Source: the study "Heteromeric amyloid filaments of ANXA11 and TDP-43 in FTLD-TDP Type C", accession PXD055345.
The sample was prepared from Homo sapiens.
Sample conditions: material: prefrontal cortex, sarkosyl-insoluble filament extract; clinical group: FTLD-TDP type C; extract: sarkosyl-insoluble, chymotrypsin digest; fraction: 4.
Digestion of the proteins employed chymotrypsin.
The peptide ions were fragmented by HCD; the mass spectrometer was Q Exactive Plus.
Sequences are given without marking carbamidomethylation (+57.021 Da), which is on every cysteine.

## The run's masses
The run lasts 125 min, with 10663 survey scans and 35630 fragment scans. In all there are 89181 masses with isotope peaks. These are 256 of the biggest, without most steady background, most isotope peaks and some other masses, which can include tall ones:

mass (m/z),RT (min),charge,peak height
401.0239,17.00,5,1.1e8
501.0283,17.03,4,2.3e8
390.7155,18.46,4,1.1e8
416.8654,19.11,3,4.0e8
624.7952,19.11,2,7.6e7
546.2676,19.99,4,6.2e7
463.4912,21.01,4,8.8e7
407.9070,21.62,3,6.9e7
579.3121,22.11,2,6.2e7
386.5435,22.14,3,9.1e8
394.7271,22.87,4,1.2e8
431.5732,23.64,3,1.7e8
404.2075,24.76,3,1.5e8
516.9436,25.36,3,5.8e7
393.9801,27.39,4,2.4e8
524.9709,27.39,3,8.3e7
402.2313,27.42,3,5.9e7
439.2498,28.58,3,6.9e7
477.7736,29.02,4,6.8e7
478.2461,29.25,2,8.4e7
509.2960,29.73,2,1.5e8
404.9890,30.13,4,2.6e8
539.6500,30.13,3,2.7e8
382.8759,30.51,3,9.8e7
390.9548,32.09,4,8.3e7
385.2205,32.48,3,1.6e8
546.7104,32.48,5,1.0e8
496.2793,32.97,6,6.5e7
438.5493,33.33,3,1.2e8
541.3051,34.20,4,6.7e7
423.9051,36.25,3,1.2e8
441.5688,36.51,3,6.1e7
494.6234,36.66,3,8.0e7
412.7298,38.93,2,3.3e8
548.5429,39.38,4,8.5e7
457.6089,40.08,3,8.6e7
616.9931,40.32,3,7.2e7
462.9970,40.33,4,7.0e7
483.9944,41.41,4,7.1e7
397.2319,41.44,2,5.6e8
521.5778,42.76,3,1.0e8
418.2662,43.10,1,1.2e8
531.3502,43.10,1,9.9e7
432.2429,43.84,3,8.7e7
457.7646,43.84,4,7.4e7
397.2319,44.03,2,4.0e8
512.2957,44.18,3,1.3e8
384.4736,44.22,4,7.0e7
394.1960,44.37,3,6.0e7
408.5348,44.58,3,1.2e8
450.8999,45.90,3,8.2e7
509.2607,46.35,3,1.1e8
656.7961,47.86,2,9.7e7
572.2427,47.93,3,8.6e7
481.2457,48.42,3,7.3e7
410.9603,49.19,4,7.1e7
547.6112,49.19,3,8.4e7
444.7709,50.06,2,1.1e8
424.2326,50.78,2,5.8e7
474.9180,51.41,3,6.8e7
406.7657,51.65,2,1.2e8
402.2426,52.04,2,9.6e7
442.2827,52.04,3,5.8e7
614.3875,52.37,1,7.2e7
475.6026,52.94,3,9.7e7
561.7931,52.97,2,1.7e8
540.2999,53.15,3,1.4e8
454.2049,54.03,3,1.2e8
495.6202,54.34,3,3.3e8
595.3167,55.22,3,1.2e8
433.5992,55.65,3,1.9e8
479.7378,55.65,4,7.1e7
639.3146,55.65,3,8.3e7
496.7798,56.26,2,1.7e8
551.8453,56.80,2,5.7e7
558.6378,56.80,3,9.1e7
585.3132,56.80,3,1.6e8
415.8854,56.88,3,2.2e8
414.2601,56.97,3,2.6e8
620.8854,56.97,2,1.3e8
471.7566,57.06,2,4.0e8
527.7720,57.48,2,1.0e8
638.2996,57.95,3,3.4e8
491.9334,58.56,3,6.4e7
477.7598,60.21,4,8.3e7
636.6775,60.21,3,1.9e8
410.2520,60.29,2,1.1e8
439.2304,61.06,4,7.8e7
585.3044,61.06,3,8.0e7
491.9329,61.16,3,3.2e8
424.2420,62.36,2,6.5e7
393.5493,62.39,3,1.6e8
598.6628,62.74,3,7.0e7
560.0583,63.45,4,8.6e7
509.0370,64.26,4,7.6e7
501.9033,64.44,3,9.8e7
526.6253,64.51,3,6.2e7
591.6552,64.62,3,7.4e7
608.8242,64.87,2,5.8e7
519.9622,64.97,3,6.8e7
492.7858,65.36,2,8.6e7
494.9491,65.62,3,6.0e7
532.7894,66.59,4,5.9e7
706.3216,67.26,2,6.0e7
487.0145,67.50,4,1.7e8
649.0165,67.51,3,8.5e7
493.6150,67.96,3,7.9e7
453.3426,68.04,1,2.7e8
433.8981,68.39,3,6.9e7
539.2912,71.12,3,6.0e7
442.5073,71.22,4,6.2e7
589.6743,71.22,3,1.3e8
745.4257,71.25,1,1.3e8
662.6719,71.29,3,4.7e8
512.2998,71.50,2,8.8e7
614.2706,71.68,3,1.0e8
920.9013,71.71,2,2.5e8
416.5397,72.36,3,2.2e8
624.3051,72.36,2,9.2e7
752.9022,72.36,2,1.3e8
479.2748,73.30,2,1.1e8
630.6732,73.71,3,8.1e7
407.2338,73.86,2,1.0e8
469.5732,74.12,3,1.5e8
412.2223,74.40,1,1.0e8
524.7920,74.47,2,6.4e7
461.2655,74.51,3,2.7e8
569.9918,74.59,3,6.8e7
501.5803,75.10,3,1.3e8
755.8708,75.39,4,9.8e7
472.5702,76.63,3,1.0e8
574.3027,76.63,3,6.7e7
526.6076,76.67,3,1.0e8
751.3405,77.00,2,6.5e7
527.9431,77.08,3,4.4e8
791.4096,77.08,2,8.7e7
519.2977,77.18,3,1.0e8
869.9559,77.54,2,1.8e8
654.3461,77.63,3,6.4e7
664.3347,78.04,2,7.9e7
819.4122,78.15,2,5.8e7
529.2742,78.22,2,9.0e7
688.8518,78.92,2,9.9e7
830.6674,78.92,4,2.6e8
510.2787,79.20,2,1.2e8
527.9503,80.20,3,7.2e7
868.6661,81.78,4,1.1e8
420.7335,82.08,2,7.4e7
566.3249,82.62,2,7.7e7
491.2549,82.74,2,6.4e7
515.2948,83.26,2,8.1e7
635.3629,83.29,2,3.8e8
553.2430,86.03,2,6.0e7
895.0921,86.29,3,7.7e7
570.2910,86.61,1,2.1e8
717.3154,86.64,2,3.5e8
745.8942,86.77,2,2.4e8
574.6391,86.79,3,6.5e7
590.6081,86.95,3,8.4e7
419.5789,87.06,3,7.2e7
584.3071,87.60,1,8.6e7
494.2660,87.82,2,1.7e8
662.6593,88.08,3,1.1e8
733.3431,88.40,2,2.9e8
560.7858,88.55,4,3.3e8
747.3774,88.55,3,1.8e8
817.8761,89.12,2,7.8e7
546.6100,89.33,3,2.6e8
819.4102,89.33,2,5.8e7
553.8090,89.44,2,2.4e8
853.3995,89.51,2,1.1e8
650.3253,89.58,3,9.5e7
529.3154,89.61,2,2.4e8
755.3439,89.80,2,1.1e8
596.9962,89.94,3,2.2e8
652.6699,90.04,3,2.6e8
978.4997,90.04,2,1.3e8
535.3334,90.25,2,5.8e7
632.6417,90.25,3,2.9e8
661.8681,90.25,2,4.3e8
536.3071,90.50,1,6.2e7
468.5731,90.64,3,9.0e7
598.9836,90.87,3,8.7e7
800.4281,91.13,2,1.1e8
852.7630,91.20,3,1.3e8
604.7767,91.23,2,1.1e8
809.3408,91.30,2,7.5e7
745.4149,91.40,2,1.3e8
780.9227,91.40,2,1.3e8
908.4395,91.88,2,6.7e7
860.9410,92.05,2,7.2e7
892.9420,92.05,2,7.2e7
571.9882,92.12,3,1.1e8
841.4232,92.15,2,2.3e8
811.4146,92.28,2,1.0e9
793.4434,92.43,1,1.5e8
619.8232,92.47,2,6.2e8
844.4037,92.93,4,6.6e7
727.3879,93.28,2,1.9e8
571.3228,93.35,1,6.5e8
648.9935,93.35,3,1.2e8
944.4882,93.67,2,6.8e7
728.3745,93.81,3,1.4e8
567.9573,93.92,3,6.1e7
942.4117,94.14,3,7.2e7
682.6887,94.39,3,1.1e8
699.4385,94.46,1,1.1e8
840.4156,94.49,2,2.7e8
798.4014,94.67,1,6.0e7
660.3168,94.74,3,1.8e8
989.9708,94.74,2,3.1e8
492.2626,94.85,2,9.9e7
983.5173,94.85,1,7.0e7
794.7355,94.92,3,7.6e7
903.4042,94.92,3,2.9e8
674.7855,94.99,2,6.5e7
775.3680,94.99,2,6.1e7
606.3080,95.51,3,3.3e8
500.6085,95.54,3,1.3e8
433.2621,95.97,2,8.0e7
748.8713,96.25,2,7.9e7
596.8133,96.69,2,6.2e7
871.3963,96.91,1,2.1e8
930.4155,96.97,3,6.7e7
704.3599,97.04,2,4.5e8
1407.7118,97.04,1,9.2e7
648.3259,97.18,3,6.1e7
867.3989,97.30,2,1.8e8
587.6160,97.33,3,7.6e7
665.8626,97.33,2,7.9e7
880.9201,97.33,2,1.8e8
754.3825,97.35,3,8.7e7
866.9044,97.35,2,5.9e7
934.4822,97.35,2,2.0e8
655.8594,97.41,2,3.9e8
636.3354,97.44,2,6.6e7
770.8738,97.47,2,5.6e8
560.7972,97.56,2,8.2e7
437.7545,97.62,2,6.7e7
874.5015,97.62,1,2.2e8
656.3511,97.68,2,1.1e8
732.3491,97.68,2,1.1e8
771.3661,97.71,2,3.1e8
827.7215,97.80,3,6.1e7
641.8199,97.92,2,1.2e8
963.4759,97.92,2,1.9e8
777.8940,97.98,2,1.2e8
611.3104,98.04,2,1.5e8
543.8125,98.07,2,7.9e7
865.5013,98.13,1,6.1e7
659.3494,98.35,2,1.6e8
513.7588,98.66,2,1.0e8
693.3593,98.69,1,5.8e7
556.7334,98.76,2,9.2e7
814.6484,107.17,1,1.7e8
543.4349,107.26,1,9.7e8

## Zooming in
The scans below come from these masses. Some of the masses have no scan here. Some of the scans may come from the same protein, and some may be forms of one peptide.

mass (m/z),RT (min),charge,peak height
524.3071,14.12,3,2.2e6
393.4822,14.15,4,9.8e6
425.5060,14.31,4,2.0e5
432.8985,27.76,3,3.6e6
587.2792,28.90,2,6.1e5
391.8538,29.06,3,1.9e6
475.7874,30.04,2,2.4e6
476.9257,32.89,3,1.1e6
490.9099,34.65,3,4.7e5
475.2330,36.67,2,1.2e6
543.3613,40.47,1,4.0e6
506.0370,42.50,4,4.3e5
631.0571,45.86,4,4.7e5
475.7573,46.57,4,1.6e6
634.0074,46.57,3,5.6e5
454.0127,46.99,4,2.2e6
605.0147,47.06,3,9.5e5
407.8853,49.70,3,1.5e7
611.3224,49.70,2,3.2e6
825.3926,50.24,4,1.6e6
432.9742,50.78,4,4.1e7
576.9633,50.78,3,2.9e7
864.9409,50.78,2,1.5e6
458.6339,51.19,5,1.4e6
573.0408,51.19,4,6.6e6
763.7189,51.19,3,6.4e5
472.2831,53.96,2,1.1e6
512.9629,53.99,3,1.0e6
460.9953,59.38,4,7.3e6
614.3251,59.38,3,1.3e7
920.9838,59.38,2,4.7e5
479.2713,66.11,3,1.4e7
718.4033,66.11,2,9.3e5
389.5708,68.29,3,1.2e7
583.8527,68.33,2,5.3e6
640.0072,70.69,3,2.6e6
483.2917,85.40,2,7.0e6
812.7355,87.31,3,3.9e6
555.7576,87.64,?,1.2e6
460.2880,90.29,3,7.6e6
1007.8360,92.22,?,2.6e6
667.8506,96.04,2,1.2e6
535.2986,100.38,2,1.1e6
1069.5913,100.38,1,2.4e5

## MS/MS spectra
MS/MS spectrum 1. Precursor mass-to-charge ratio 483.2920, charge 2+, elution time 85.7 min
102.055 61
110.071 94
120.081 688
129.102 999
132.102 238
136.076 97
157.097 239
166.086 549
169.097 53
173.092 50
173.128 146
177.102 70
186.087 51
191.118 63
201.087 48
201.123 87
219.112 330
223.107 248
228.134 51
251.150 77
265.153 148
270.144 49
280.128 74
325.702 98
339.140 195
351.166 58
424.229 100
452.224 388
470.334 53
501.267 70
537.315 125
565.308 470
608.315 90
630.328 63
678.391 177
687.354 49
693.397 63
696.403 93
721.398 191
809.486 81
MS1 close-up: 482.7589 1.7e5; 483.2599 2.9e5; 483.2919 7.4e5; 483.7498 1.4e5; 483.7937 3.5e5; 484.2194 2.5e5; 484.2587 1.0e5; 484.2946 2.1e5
Likeliest peptide: GVISNHLIL (99%)
Annotated peaks:
132.102,y1
696.403,y6
809.486,y7
157.097,b2
608.315,b6
721.398,b7
678.391,y6-H2O
129.102,a2
339.140,int(SNH)
452.224,int(ISNH)
110.071,immonium H

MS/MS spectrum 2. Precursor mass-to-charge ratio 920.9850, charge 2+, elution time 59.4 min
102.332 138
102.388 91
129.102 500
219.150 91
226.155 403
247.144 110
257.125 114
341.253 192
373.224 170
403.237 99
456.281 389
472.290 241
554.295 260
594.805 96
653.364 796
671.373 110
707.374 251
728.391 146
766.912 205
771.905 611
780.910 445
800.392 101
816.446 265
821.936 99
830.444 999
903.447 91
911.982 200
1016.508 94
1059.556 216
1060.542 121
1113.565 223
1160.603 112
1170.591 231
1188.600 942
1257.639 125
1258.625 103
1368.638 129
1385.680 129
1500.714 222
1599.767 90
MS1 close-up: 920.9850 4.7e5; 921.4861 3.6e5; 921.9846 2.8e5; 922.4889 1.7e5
Likeliest peptide: KLVDQSGPPHEPKFVY (99%)
Annotated peaks:
653.364,y5
1016.508,y8
1113.565,y9
1170.591,y10
1257.639,y11
1385.680,y12
1500.714,y13
1599.767,y14
800.392,y14^2
341.253,b3
456.281,b4
671.373,b6
728.391,b7
1059.556,b10
1188.600,b11
594.805,b11^2
707.374,b13^2
780.910,b14^2
830.444,b15^2
1368.638,y12-NH3
771.905,b14-H2O^2
821.936,b15-NH3^2
1160.603,a11
911.982,parent-H2O^2
219.150,int(FV-CO)
226.155,int(PK)
247.144,int(FV)
373.224,int(PKF)
472.290,int(PKFV)

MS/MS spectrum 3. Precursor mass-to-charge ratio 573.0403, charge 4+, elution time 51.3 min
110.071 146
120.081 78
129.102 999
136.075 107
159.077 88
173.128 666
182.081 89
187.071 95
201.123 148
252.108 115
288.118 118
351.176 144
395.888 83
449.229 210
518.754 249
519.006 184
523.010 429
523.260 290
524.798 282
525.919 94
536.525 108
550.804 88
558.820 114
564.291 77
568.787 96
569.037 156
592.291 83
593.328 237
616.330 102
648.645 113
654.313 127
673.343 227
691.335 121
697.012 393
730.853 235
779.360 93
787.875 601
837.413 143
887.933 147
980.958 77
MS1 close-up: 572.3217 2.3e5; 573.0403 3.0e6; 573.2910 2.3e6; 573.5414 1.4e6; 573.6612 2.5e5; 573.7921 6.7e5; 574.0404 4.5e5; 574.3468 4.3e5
Likeliest peptide: SLKGETVNDCHAEIISRRGF (90%)
Annotated peaks:
524.798,y9^2
593.328,y10^2
395.888,y10^3
673.343,y11^2
449.229,y11^3
730.853,y12^2
787.875,y13^2
837.413,y14^2
887.933,y15^2
592.291,y15^3
980.958,y17^2
654.313,y17^3
697.012,y18^3
523.010,y18^4
201.123,b2
616.330,b6
779.360,y13-NH3^2
173.128,a2
568.787,parent-NH3^4
159.077,int(GE-CO)
187.071,int(GE)
288.118,int(GET)
110.071,immonium H
120.081,immonium F
523.260,y18^4 isotope
569.037,parent-NH3^4 isotope

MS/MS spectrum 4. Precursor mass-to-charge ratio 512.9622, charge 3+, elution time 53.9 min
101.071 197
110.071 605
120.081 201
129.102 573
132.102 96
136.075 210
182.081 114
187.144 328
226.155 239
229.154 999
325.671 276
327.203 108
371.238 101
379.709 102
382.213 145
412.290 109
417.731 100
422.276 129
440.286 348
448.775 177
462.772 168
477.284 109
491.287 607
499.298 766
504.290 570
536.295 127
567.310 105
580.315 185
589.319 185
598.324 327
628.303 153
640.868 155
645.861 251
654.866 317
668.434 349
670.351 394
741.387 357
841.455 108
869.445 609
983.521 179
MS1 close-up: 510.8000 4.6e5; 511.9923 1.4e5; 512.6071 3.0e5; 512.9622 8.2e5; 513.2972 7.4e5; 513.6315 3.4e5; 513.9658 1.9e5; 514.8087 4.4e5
Likeliest peptide: LSRSPEAQPKTLPL (90%)
Annotated peaks:
132.102,y1
229.154,y2
668.434,y6
670.351,b6
741.387,b7
869.445,b8
598.324,b11^2
654.866,b12^2
589.319,b11-H2O^2
645.861,b12-H2O^2
841.455,a8
327.203,int(PKT)
440.286,int(PKTL)
101.071,immonium Q

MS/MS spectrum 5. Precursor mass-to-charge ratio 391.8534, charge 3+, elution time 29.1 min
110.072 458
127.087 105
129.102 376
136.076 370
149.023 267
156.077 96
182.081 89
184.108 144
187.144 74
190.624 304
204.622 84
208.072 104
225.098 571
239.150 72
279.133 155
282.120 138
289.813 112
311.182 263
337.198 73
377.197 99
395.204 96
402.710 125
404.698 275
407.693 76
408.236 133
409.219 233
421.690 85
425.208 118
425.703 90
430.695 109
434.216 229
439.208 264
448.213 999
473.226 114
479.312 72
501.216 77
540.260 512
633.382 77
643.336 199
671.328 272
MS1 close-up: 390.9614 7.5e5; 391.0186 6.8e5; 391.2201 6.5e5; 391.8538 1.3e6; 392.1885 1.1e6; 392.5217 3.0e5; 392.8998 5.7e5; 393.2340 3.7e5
Likeliest peptide: SHGLPRCSPY (99%)
Annotated peaks:
182.081,y1
279.133,y2
225.098,b2
282.120,b3
395.204,b4
404.698,b7^2
448.213,b8^2
377.197,b4-H2O
439.208,b8-H2O^2
110.072,immonium H
136.076,immonium Y

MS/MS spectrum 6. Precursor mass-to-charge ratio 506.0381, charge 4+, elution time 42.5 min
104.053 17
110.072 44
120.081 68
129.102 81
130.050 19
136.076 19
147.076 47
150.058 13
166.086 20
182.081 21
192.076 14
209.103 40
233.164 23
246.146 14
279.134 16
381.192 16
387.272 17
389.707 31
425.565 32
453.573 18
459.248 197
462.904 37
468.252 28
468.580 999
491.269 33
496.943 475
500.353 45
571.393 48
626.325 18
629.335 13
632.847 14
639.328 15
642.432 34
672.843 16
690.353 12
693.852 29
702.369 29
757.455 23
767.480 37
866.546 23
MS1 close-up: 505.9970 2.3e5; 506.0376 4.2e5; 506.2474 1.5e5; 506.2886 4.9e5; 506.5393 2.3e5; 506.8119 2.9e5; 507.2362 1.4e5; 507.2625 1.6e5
Likeliest peptide: AHSKKQGKQEAADAALRVL (90%)
Annotated peaks:
387.272,y3
500.353,y4
571.393,y5
642.432,y6
757.455,y7
209.103,b2
632.847,b12^2
690.353,b13^2
110.072,immonium H

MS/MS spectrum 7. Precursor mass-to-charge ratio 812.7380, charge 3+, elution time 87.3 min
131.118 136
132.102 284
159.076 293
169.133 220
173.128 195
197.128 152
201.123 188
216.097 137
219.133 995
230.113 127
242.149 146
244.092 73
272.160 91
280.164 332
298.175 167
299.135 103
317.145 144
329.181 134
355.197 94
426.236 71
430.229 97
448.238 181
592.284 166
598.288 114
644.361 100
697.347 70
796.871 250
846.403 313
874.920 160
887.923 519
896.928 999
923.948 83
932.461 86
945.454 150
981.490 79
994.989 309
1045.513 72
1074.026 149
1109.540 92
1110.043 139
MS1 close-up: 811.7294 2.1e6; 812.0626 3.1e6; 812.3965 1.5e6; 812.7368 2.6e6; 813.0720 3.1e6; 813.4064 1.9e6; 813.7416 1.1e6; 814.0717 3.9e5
Likeliest peptide: IGENEKAERMGFTEVTPVTGASL (90%)
Annotated peaks:
132.102,y1
219.133,y2
448.238,y5
644.361,y7
796.871,b14^2
846.403,b15^2
896.928,b16^2
945.454,b17^2
994.989,b18^2
1045.513,b19^2
1074.026,b20^2
1109.540,b21^2
201.123,y2-H2O
329.181,y4-H2O
430.229,y5-H2O
874.920,y17-NH3^2
887.923,b16-H2O^2
272.160,a3
159.076,int(TG)
169.133,int(PV-CO)
197.128,int(PV)
216.097,int(GAS)
230.113,int(TGA)
244.092,int(EN)
280.164,int(VTP-H2O)
298.175,int(VTP)
317.145,int(TGAS)
355.197,int(PVTG)
426.236,int(PVTGA)
1110.043,b21^2 isotope

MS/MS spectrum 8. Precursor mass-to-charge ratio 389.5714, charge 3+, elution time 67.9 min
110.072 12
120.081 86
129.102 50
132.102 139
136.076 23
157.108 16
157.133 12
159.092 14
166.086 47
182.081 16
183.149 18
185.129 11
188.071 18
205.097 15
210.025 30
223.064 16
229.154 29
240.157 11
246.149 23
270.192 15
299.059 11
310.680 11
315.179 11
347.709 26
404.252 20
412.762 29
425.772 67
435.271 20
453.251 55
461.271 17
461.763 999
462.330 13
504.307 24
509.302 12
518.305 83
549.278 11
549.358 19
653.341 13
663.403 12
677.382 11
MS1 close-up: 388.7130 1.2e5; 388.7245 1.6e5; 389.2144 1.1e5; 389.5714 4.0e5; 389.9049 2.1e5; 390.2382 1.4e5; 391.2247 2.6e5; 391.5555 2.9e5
Likeliest peptide: RIPNRGIDLL (99%)
Annotated peaks:
132.102,y1
270.192,b2
347.709,b6^2
404.252,b7^2
461.763,b8^2
518.305,b9^2
677.382,b6-NH3
453.251,b8-NH3^2
509.302,b9-H2O^2

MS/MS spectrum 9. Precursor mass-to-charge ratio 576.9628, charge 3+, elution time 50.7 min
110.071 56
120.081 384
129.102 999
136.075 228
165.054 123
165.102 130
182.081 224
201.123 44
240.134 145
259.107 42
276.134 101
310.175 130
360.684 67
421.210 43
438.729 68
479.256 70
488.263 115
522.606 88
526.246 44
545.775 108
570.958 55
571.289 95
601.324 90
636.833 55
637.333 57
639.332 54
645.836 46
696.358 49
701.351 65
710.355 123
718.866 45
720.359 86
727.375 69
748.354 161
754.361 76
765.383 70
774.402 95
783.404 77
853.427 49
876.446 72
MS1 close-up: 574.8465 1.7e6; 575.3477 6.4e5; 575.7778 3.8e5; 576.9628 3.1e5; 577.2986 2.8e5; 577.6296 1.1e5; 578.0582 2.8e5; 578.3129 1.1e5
Likeliest peptide: FQGRCVKVDLSEKY (99%)
Annotated peaks:
182.081,y1
310.175,y2
526.246,y4
639.332,y5
754.361,y6
853.427,y7
727.375,y12^2
276.134,b2
748.354,b6
876.446,b7
438.729,b7^2
488.263,b8^2
545.775,b9^2
645.836,b11^2
710.355,b12^2
774.402,b13^2
421.210,y3-H2O
718.866,y12-NH3^2
259.107,b2-NH3
479.256,b8-H2O^2
636.833,b11-H2O^2
701.351,b12-H2O^2
720.359,a6
570.958,parent-H2O^3
571.289,parent-NH3^3
201.123,int(LS)
120.081,immonium F
136.075,immonium Y
637.333,b11-H2O^2 isotope

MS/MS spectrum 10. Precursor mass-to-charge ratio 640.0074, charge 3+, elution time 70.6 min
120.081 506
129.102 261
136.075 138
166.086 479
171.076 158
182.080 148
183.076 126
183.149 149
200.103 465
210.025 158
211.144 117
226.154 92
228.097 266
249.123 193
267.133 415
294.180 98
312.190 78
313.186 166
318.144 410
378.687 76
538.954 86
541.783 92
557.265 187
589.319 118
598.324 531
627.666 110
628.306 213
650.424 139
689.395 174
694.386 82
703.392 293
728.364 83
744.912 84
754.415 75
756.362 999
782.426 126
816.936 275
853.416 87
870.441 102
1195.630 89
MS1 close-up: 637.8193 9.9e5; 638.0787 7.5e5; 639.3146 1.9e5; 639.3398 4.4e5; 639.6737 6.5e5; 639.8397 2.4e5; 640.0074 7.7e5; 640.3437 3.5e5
Likeliest peptide: SRSPEAQPKTLPLTGSTF selected as M+1 (99%)
Annotated peaks:
166.086,y1
267.133,y2
557.265,b5
628.306,b6
756.362,b7
378.687,b7^2
853.416,b8
541.783,b10^2
1195.630,b11
598.324,b11^2
703.392,b13^2
782.426,b15^2
249.123,y2-H2O
589.319,b11-H2O^2
694.386,b13-H2O^2
744.912,b14-H2O^2
816.936,b16-H2O^2
728.364,a7
183.149,int(LP-CO)
200.103,int(AQ)
211.144,int(LP)
226.154,int(PK)
294.180,int(TLP-H2O)
312.190,int(TLP)
650.424,int(PKTLPL)
120.081,immonium F

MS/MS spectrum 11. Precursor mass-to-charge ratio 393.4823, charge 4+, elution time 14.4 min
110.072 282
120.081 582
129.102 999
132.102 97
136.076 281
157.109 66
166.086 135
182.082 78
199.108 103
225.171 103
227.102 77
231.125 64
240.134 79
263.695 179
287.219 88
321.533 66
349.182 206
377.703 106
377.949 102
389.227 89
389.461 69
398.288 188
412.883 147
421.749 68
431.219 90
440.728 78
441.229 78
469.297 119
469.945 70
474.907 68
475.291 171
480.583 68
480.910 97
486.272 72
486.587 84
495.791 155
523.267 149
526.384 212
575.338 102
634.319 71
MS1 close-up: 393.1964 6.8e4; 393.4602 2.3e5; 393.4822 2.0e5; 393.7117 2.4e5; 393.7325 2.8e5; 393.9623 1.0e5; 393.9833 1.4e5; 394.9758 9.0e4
Likeliest peptide: RIKKPEGKPDQKF (85%)
Annotated peaks:
166.086,y1
634.319,y5
523.267,y9^2
349.182,y9^3
398.288,b3
526.384,b4
263.695,b4^2
469.297,b8^2
575.338,b10^2
389.227,parent-NH3^4
120.081,immonium F

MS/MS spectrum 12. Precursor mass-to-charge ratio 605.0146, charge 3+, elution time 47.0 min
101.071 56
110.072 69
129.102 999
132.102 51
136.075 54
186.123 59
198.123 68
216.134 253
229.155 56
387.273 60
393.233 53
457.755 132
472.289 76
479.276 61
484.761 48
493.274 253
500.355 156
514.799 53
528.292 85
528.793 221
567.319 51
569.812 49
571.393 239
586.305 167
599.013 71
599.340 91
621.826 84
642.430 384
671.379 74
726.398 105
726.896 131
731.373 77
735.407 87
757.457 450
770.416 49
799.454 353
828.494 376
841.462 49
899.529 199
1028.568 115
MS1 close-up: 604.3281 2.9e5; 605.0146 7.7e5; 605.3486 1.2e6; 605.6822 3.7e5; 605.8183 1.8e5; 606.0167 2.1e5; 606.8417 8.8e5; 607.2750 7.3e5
Relative to scan 6, the neutral mass is about 208.10 Da lighter. Recurring here: scan 6's y3, y4, y5, y6 and y7. Moved by the same mass, divided by the ion's charge: that scan's b12^2 to 528.793 (b10^2 here), b13^2 to 586.305 (b11^2 here).
Likeliest peptide: SKKQGKQEAADAALRVL (99%)
Annotated peaks:
132.102,y1
387.273,y3
500.355,y4
571.393,y5
642.430,y6
757.457,y7
828.494,y8
899.529,y9
1028.568,y10
671.379,y13^2
735.407,y14^2
799.454,y15^2
216.134,b2
472.289,b4
393.233,b7^2
457.755,b8^2
493.274,b9^2
528.793,b10^2
586.305,b11^2
621.826,b12^2
569.812,y11-H2O^2
726.398,y14-H2O^2
726.896,y14-NH3^2
198.123,b2-H2O
484.761,b9-NH3^2
599.013,parent-H2O^3
599.340,parent-NH3^3
186.123,int(GK)
101.071,immonium Q

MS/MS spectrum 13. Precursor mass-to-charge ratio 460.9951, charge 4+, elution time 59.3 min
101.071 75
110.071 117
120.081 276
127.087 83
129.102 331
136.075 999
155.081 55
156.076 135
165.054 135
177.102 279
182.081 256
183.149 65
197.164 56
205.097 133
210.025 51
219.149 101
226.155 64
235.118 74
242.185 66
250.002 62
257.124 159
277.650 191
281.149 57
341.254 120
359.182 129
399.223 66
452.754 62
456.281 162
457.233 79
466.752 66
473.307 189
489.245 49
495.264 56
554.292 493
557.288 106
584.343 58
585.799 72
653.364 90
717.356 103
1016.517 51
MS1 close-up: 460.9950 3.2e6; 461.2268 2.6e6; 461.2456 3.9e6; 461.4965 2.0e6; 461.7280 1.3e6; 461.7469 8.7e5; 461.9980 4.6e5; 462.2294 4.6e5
Same neutral mass as scan 2, at another charge and at about the same time. Recurring here: scan 2's b3, b4, y5 and y8.
Likeliest peptide: KLVDQSGPPHEPKFVY (99%)
Annotated peaks:
182.081,y1
281.149,y2
653.364,y5
1016.517,y8
557.288,y9^2
585.799,y10^2
242.185,b2
341.254,b3
456.281,b4
584.343,b5
127.087,int(GP-CO)
155.081,int(GP)
226.155,int(PK)
235.118,int(PH)
101.071,immonium Q
110.071,immonium H
120.081,immonium F
136.075,immonium Y

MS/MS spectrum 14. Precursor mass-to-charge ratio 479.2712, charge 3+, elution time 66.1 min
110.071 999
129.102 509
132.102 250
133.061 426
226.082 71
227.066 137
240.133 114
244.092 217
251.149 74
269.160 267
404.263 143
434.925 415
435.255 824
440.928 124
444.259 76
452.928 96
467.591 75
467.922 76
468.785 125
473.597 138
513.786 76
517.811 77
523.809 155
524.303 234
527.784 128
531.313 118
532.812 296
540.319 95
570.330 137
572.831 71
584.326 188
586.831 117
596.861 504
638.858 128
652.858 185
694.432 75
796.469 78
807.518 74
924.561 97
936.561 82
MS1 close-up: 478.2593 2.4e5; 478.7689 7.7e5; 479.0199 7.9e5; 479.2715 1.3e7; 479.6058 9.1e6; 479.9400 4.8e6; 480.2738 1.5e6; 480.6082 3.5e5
Likeliest peptide: DQKQELGRVIHL (99%)
Annotated peaks:
132.102,y1
269.160,y2
694.432,y6
807.518,y7
404.263,y7^2
936.561,y8
468.785,y8^2
532.812,y9^2
596.861,y10^2
440.928,y11^3
244.092,b2
527.784,b9^2
584.326,b10^2
652.858,b11^2
251.149,y2-H2O
523.809,y9-H2O^2
524.303,y9-NH3^2
226.082,b2-H2O
227.066,b2-NH3
473.597,parent-NH3^3
110.071,immonium H

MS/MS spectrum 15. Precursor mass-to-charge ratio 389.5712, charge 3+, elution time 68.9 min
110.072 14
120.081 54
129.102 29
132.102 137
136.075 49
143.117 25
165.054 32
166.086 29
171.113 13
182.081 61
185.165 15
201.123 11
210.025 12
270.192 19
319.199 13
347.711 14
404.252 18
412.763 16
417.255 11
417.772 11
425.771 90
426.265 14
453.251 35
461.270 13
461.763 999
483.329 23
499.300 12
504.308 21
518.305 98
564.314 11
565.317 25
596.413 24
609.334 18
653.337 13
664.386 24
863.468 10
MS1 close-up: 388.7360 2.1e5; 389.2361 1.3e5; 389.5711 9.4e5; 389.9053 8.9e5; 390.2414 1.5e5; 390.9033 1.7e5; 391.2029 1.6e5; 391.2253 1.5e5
The same precursor as scan 8. Shared peaks include that scan's b2, b6^2, b7^2, b8^2, b9^2 and y1.
Likeliest peptide: RIPNRGIDLL (99%)
Annotated peaks:
132.102,y1
270.192,b2
319.199,b5^2
347.711,b6^2
404.252,b7^2
461.763,b8^2
518.305,b9^2
453.251,b8-NH3^2
143.117,int(GI-CO)
171.113,int(GI)
653.337,int(PNRGID)

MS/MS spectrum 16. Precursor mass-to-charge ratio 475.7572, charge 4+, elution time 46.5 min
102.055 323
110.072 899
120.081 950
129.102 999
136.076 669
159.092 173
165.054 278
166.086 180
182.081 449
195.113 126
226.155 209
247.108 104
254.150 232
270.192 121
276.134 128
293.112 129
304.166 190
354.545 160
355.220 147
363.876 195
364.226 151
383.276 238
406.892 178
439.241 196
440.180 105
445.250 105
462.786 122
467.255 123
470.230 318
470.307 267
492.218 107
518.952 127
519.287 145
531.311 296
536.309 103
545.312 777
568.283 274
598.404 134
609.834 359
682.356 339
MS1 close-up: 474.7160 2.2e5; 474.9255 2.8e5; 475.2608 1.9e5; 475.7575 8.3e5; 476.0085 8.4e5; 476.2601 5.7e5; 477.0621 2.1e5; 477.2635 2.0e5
Likeliest peptide: RLLSKEGPAHEPKFQY (99%)
Annotated peaks:
182.081,y1
682.356,y5
270.192,b2
383.276,b3
470.307,b4
598.404,b5
364.226,b6^2
545.312,b10^2
363.876,b10^3
609.834,b11^2
406.892,b11^3
439.241,b12^3
293.112,y2-NH3
440.180,y3-NH3
355.220,b6-H2O^2
536.309,b10-H2O^2
226.155,int(PK)
276.134,int(FQ)
102.055,immonium E
110.072,immonium H
120.081,immonium F
136.076,immonium Y

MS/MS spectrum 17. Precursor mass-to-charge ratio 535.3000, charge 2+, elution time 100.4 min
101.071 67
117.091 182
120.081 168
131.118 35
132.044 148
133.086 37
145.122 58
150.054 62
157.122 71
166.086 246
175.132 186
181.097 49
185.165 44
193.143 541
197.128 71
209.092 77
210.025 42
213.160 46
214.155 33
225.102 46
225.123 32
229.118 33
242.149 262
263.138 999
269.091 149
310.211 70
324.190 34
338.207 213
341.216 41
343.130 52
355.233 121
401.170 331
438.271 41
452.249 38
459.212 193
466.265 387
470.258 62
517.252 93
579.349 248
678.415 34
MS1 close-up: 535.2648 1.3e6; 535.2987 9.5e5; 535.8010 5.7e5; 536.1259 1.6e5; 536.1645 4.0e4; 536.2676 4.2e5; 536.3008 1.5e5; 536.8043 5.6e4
Likeliest peptide: [Gln->pyro-Glu]-QLLQLVEPF (99%)
Annotated peaks:
166.086,y1
263.138,y2
225.123,b2
338.207,b3
466.265,b4
579.349,b5
678.415,b6
197.128,a2
310.211,a3
438.271,a4
185.165,int(LV-CO)
213.160,int(LV)
214.155,int(LQ-CO)
229.118,int(VE)
242.149,int(LQ)
341.216,int(QLV)
355.233,int(LLQ)
470.258,int(QLVE)
101.071,immonium Q
120.081,immonium F

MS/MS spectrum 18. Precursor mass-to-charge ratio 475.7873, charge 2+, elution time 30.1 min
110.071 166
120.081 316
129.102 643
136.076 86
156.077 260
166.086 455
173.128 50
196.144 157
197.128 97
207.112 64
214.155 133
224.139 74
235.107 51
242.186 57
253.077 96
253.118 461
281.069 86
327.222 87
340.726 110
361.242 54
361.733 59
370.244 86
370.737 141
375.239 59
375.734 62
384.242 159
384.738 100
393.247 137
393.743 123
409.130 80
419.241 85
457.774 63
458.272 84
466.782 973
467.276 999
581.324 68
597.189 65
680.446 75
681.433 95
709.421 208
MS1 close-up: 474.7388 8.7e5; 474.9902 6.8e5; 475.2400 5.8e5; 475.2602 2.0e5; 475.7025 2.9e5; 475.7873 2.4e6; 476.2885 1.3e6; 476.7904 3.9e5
Likeliest peptide: QIKKTVSF (98%)
Annotated peaks:
166.086,y1
253.118,y2
581.324,y5
709.421,y6
370.244,b3
393.247,b7^2
235.107,y2-H2O
224.139,b2-H2O
680.446,b6-H2O
681.433,b6-NH3
340.726,b6-H2O^2
384.242,b7-H2O^2
214.155,a2
466.782,parent-H2O^2
467.276,parent-NH3^2
242.186,int(IK)
120.081,immonium F

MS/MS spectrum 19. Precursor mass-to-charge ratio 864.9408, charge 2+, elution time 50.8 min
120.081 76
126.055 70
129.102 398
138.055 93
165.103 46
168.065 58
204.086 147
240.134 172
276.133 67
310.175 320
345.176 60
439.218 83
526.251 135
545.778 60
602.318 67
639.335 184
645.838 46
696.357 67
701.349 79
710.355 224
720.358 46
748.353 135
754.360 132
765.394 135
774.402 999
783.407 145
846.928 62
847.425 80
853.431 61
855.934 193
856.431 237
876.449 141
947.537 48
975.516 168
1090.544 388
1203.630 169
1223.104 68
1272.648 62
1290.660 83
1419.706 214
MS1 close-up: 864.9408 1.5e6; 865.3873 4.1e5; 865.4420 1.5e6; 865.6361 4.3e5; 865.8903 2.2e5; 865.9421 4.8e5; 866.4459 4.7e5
Same neutral mass as scan 9, at another charge and at about the same time. Shared peaks include scan 9's b11^2, b12^2, b13^2, y2, y4, y5, y6 and y7.
Likeliest peptide: FQGRCVKVDLSEKY (99%)
Annotated peaks:
310.175,y2
439.218,y3
526.251,y4
639.335,y5
754.360,y6
853.431,y7
276.133,b2
748.353,b6
876.449,b7
975.516,b8
1090.544,b9
545.778,b9^2
1203.630,b10
602.318,b10^2
1290.660,b11
645.838,b11^2
1419.706,b12
710.355,b12^2
774.402,b13^2
1272.648,b11-H2O
701.349,b12-H2O^2
765.394,b13-H2O^2
720.358,a6
855.934,parent-H2O^2
856.431,parent-NH3^2
345.176,int(SEK)
120.081,immonium F

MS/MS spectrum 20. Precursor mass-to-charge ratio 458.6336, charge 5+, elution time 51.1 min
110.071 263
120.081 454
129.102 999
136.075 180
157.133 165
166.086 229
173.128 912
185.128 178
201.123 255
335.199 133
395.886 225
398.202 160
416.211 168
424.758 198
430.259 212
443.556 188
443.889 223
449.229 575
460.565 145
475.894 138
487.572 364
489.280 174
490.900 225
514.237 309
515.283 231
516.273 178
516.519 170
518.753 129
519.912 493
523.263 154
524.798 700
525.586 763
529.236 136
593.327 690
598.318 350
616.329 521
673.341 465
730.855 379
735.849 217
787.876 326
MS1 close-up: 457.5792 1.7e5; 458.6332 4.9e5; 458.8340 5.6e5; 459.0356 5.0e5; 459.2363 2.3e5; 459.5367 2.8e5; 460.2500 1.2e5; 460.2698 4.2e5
The same neutral mass as scan 3, in a different charge state and at about the same time. The peaks in common include that scan's b6, y9^2, y10^2, y10^3, y11^2, y11^3, y12^2 and y13^2.
Likeliest peptide: SLKGETVNDCHAEIISRRGF (99%)
Annotated peaks:
166.086,y1
424.758,y7^2
489.280,y8^2
524.798,y9^2
593.327,y10^2
395.886,y10^3
673.341,y11^2
449.229,y11^3
730.855,y12^2
487.572,y12^3
787.876,y13^2
525.586,y13^3
201.123,b2
515.283,b5
616.329,b6
598.318,b6-H2O
173.128,a2
416.211,int(KGET)
110.071,immonium H
120.081,immonium F

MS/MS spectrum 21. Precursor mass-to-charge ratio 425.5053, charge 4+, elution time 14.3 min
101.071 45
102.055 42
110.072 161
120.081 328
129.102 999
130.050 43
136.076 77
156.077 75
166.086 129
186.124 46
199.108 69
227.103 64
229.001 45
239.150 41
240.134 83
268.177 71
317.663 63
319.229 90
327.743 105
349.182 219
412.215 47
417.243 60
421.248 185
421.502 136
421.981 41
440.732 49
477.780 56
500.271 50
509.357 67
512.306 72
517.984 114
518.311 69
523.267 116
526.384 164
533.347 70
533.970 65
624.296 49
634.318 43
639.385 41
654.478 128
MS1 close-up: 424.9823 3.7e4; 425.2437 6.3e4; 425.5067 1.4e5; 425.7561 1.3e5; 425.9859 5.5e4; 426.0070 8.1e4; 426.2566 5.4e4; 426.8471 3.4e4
Compared with scan 11, this peptide measures about 128.09 Da heavier. The peaks in common include scan 11's y1, y5, y9^2 and y9^3. Shifted by that mass, divided by the ion's charge: that scan's b3 to 526.384 (b4 here), b4 to 654.478 (b5 here), b4^2 to 327.743 (b5^2 here), b8^2 to 533.347 (b9^2 here), b10^2 to 639.385 (b11^2 here).
Likeliest peptide: KRIKKPEGKPDQKF (90%)
Annotated peaks:
166.086,y1
634.318,y5
317.663,y5^2
523.267,y9^2
349.182,y9^3
526.384,b4
654.478,b5
327.743,b5^2
533.347,b9^2
639.385,b11^2
268.177,b2-NH3
509.357,b4-NH3
319.229,b5-NH3^2
421.248,parent-NH3^4
186.124,int(GK)
199.108,int(PE-CO)
227.103,int(PE)
624.296,int(PEGKPD)
101.071,immonium Q
102.055,immonium E
120.081,immonium F
421.502,parent-NH3^4 isotope

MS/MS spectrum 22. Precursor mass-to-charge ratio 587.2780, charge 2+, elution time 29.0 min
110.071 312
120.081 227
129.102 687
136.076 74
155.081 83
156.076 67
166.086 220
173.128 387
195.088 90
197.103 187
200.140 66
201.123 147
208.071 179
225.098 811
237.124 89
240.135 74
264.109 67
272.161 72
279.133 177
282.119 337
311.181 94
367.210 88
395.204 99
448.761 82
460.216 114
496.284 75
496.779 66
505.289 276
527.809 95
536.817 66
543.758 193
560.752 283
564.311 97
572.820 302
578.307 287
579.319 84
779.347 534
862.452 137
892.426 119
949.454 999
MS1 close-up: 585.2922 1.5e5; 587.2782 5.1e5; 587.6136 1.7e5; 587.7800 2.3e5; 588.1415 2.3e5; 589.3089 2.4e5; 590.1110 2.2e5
Same neutral mass as scan 5, at another charge and at about the same time. Shared peaks include scan 5's b2, b3, b4 and y2.
Likeliest peptide: SHGLPRCSPY (99%)
Annotated peaks:
279.133,y2
779.347,y6
892.426,y7
949.454,y8
543.758,y9^2
225.098,b2
282.119,b3
395.204,b4
264.109,b3-H2O
197.103,a2
367.210,a4
195.088,int(HG)
110.071,immonium H
136.076,immonium Y

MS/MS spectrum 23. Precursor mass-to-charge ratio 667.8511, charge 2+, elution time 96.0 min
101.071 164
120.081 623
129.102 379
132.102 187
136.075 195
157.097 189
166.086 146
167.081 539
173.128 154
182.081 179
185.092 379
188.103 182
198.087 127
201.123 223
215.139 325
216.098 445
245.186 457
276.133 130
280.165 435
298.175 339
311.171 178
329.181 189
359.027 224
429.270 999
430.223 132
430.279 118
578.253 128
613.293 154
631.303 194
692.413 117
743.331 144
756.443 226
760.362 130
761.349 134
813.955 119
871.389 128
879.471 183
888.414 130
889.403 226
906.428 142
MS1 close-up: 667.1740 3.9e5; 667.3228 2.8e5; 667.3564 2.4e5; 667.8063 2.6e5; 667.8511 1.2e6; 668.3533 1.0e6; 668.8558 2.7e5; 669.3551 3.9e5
Likeliest peptide: NTLTNSFQPSLL (99%)
Annotated peaks:
132.102,y1
245.186,y2
429.270,y4
216.098,b2
329.181,b3
631.303,b6
906.428,b8
198.087,b2-H2O
311.171,b3-H2O
613.293,b6-H2O
760.362,b7-H2O
761.349,b7-NH3
888.414,b8-H2O
889.403,b8-NH3
188.103,a2
157.097,int(PS-CO)
167.081,int(PS-H2O)
173.128,int(SL-CO)
185.092,int(PS)
201.123,int(SL)
215.139,int(TL)
276.133,int(FQ)
280.165,int(PSL-H2O)
298.175,int(PSL)
101.071,immonium Q
120.081,immonium F

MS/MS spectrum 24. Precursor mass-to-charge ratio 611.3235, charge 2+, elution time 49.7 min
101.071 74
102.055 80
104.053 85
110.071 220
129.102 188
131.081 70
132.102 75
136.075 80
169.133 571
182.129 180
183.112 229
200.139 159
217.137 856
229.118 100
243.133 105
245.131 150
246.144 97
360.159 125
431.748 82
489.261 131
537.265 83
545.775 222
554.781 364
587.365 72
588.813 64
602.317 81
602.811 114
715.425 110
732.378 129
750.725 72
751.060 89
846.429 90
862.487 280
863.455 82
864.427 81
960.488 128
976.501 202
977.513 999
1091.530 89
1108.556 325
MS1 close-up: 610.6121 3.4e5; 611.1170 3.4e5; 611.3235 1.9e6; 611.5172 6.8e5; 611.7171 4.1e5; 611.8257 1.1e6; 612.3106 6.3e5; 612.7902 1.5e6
Likeliest peptide: IMDFQRGKNL (99%)
Annotated peaks:
132.102,y1
246.144,y2
587.365,y5
715.425,y6
862.487,y7
431.748,y7^2
977.513,y8
489.261,y8^2
1108.556,y9
554.781,y9^2
245.131,b2
360.159,b3
976.501,b8
545.775,b9^2
229.118,y2-NH3
960.488,y8-NH3
1091.530,y9-NH3
537.265,b9-NH3^2
217.137,a2
602.317,parent-H2O^2
602.811,parent-NH3^2
101.071,immonium Q
104.053,immonium M

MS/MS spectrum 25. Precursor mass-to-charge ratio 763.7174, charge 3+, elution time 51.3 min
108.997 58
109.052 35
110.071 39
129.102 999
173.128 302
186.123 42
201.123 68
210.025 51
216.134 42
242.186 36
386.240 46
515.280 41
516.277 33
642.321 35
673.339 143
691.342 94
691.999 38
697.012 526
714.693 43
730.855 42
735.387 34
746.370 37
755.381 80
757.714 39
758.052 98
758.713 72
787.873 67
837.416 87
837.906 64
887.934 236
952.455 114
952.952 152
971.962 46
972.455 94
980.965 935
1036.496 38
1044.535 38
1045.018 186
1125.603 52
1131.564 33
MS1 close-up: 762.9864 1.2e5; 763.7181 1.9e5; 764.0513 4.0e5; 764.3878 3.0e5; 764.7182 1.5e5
The same neutral mass as scan 20, at another charge and at about the same time. Recurring here: scan 20's b2, b5, y11^2, y12^2 and y13^2.
Likeliest peptide: SLKGETVNDCHAEIISRRGF (90%)
Annotated peaks:
673.339,y11^2
730.855,y12^2
787.873,y13^2
837.416,y14^2
887.934,y15^2
952.455,y16^2
980.965,y17^2
1045.018,y18^2
697.012,y18^3
201.123,b2
386.240,b4
515.280,b5
516.277,y9-NH3^2
971.962,y17-H2O^2
972.455,y17-NH3^2
1036.496,y18-NH3^2
173.128,a2
757.714,parent-H2O^3
758.052,parent-NH3^3
186.123,int(KG)
242.186,int(LK)
110.071,immonium H
952.952,y16^2 isotope

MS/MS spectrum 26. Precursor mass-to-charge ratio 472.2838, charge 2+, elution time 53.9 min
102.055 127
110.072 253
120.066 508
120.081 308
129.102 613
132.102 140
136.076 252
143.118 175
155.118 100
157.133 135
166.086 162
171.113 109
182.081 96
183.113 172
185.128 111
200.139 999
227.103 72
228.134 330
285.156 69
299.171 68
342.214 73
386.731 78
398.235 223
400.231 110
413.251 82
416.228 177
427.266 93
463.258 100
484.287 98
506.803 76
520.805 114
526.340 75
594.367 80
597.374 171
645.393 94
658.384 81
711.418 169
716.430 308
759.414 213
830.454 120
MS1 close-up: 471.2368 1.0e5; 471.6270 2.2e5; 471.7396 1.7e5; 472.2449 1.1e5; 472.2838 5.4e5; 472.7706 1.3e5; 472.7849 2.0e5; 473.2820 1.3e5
Likeliest peptide: NLAKNIGLT (99%)
Annotated peaks:
120.066,y1
645.393,y6
716.430,y7
228.134,b2
299.171,b3
427.266,b4
711.418,b7
102.055,y1-H2O
200.139,a2
285.156,int(NIG)
413.251,int(KNIG)

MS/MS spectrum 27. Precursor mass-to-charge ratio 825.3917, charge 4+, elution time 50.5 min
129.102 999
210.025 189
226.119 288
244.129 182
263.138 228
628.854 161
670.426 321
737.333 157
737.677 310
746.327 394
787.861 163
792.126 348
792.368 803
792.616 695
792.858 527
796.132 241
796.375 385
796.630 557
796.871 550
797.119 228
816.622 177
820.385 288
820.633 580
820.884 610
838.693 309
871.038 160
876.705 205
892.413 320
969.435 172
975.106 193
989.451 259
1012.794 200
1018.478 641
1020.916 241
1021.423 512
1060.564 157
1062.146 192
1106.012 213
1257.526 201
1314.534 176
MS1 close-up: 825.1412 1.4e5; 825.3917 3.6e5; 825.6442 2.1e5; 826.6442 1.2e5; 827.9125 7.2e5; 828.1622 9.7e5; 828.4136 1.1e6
Likeliest peptide: DKSCSDRAMESTESRHYPVFENPKQGKL selected as M+2 (60%)
Annotated peaks:
670.426,y6
1060.564,y9
628.854,y11^2
989.451,y25^3
1018.478,y26^3
796.132,y27^4
244.129,b2
1020.916,b17^2
746.327,b19^3
226.119,b2-H2O
820.385,parent-H2O^4
820.633,parent-NH3^4
820.884,parent-NH3^4 isotope
1021.423,b17^2 isotope

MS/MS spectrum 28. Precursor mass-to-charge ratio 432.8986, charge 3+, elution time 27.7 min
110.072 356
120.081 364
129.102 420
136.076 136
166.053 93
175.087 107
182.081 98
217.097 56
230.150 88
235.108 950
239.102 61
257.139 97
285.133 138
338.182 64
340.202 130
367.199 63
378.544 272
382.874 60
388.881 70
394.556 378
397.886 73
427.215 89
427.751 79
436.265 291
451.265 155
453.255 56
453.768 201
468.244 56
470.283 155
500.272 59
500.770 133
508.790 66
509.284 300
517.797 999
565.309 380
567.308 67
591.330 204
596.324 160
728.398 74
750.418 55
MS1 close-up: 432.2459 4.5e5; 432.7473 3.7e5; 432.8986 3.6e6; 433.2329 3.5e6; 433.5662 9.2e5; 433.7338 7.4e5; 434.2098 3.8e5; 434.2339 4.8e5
Likeliest peptide: DFQRGKNLRY (99%)
Annotated peaks:
182.081,y1
338.182,y2
451.265,y3
565.309,y4
453.768,y7^2
517.797,y8^2
591.330,y9^2
394.556,y9^3
367.199,y6-NH3^2
509.284,y8-NH3^2
235.108,a2
470.283,int(QRGK)
120.081,immonium F
136.076,immonium Y

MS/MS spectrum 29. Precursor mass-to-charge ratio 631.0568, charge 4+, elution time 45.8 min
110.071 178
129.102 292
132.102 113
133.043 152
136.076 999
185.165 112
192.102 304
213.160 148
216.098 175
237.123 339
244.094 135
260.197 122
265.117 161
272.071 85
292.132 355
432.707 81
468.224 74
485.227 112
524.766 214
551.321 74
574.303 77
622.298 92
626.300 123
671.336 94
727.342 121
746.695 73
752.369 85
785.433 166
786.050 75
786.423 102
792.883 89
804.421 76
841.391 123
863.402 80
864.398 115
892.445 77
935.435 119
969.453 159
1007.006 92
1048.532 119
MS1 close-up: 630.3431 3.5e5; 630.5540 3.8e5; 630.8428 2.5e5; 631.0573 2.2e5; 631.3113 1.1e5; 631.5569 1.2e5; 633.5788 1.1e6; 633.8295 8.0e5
Likeliest peptide: YTNEEVAKNTHCSSLPHYQKL selected as M+2 (90%)
Annotated peaks:
132.102,y1
260.197,y2
551.321,y4
785.433,y6
792.883,y13^2
892.445,y15^2
671.336,y17^3
752.369,y19^3
786.050,y20^3
265.117,b2
935.435,b8
468.224,b8^2
727.342,y12-NH3^2
237.123,a2
626.300,parent-NH3^4
216.098,int(TN)
244.094,int(NE)
292.132,int(YQ)
110.071,immonium H
133.043,immonium C(cam)
136.076,immonium Y

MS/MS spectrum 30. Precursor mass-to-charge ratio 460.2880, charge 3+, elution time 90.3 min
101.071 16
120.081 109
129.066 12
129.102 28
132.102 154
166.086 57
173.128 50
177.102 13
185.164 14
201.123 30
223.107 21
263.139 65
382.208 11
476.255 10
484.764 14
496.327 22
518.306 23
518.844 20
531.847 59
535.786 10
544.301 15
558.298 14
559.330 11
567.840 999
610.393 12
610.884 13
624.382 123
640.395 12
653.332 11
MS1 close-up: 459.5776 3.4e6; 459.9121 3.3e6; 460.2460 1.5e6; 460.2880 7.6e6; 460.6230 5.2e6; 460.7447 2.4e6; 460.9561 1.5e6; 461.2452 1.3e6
Compared with scan 8, this peptide measures about 212.15 Da heavier. The peaks in common include that scan's y1. Moved by the same mass, divided by the ion's charge: that scan's b8^2 to 567.840 (b10^2 here), b9^2 to 624.382 (b11^2 here).
Likeliest peptide: VLRIPNRGIDLL (90%)
Annotated peaks:
132.102,y1
640.395,y11^2
567.840,b10^2
624.382,b11^2
559.330,b10-NH3^2
185.164,a2
653.332,int(PNRGID)

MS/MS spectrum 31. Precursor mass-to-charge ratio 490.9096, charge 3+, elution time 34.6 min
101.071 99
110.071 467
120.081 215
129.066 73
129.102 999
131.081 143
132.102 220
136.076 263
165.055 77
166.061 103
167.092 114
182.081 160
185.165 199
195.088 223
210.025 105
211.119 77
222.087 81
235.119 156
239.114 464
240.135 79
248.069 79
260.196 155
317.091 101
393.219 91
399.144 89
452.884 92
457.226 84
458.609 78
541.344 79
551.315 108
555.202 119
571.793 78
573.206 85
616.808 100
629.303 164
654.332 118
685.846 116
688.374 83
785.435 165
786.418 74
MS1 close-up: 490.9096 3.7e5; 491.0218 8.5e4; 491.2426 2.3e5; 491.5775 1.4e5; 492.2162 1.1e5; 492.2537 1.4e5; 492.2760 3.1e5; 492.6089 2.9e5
Likeliest peptide: THCSSLPHYQKL (99%)
Annotated peaks:
132.102,y1
260.196,y2
551.315,y4
688.374,y5
785.435,y6
393.219,y6^2
616.808,y10^2
457.226,y11^3
239.114,b2
399.144,b3
573.206,b5
555.202,b5-H2O
211.119,a2
654.332,int(PHYQK)
101.071,immonium Q
110.071,immonium H
136.076,immonium Y

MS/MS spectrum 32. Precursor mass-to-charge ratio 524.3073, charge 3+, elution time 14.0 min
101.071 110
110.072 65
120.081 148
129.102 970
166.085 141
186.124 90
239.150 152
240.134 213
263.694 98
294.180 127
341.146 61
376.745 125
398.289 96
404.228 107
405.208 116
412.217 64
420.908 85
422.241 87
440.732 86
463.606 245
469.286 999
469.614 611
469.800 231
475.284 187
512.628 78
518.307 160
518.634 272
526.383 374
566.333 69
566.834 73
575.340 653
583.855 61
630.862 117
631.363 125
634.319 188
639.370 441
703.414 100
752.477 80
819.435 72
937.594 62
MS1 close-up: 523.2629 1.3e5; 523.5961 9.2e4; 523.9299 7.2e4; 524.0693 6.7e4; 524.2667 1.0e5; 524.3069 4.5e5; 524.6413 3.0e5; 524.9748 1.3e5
The same neutral mass as scan 11, at another charge and at about the same time. Shared peaks include that scan's b3, b4, b4^2, b10^2, y1 and y5.
Likeliest peptide: RIKKPEGKPDQKF (99%)
Annotated peaks:
166.085,y1
294.180,y2
422.241,y3
634.319,y5
819.435,y7
398.289,b3
526.383,b4
263.694,b4^2
752.477,b6
376.745,b6^2
937.594,b8
575.340,b10^2
639.370,b11^2
703.414,b12^2
404.228,y3-H2O
405.208,y3-NH3
566.333,b10-H2O^2
566.834,b10-NH3^2
630.862,b11-NH3^2
518.307,parent-H2O^3
518.634,parent-NH3^3
186.124,int(GK)
341.146,int(PDQ)
412.217,int(KPEG)
101.071,immonium Q
120.081,immonium F
631.363,b11-NH3^2 isotope

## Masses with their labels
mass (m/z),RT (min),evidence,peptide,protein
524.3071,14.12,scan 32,RIKKPEGKPDQKF,MATR3
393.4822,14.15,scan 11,RIKKPEGKPDQKF,MATR3
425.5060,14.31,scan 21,KRIKKPEGKPDQKF,MATR3
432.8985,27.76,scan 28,DFQRGKNLRY,MATR3
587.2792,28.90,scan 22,SHGLPRCSPY,ADAR
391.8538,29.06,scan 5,SHGLPRCSPY,ADAR
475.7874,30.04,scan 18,QIKKTVSF,ADAR
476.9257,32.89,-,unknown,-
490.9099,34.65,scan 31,THCSSLPHYQKL,MATR3
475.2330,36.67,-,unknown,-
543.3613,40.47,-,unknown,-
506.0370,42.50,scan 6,AHSKKQGKQEAADAALRVL,ADAR
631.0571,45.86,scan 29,YTNEEVAKNTHCSSLPHYQKL selected as M+2,MATR3
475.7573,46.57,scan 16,RLLSKEGPAHEPKFQY,ADAR
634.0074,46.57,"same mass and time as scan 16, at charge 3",RLLSKEGPAHEPKFQY,ADAR
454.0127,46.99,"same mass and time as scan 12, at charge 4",SKKQGKQEAADAALRVL,ADAR
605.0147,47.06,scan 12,SKKQGKQEAADAALRVL,ADAR
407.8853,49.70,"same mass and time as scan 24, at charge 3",IMDFQRGKNL,MATR3
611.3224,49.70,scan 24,IMDFQRGKNL,MATR3
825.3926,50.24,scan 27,DKSCSDRAMESTESRHYPVFENPKQGKL selected as M+2 (uncertain),"ADAR, if the peptide is right"
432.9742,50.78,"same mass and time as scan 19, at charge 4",FQGRCVKVDLSEKY,MATR3
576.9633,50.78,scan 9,FQGRCVKVDLSEKY,MATR3
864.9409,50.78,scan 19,FQGRCVKVDLSEKY,MATR3
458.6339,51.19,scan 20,SLKGETVNDCHAEIISRRGF,ADAR
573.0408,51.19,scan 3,SLKGETVNDCHAEIISRRGF,ADAR
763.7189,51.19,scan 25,SLKGETVNDCHAEIISRRGF,ADAR
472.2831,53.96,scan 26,NLAKNIGLT,ADAR
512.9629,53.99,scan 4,LSRSPEAQPKTLPL,ADAR
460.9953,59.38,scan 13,KLVDQSGPPHEPKFVY,ADAR
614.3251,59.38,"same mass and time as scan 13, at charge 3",KLVDQSGPPHEPKFVY,ADAR
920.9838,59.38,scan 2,KLVDQSGPPHEPKFVY,ADAR
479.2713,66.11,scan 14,DQKQELGRVIHL,MATR3
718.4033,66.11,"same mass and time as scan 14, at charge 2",DQKQELGRVIHL,MATR3
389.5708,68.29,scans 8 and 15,RIPNRGIDLL,MATR3
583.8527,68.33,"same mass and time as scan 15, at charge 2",RIPNRGIDLL,MATR3
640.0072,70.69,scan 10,SRSPEAQPKTLPLTGSTF selected as M+1,ADAR
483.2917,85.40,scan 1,GVISNHLIL,MATR3
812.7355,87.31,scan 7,IGENEKAERMGFTEVTPVTGASL,ADAR
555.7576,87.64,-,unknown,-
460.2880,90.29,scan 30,VLRIPNRGIDLL,MATR3
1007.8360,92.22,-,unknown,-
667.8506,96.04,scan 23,NTLTNSFQPSLL,ADAR
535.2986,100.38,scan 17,[Gln->pyro-Glu]-QLLQLVEPF,MATR3
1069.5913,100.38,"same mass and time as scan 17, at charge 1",[Gln->pyro-Glu]-QLLQLVEPF,MATR3

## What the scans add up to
- Scans 1, 8, 9, 11, 14, 15, 17, 19, 21, 24, 28, 29, 30, 31 and 32: 12 peptides of Matrin-3 (MATR3, P43243). These scans cover residues 402-431, 475-500, 559-572, 576-587 and 810-830 of its 847 residues.
- Scans 2, 3, 4, 5, 6, 7, 10, 12, 13, 16, 18, 20, 22, 23, 25 and 26: 12 peptides of Double-stranded RNA-specific adenosine deaminase (ADAR, P55265). These scans cover residues 317-325, 484-493, 633-648, 745-760, 774-815, 822-840, 853-864, 900-919 and 950-957 of its 1226 residues. Scan 27 may belong here too.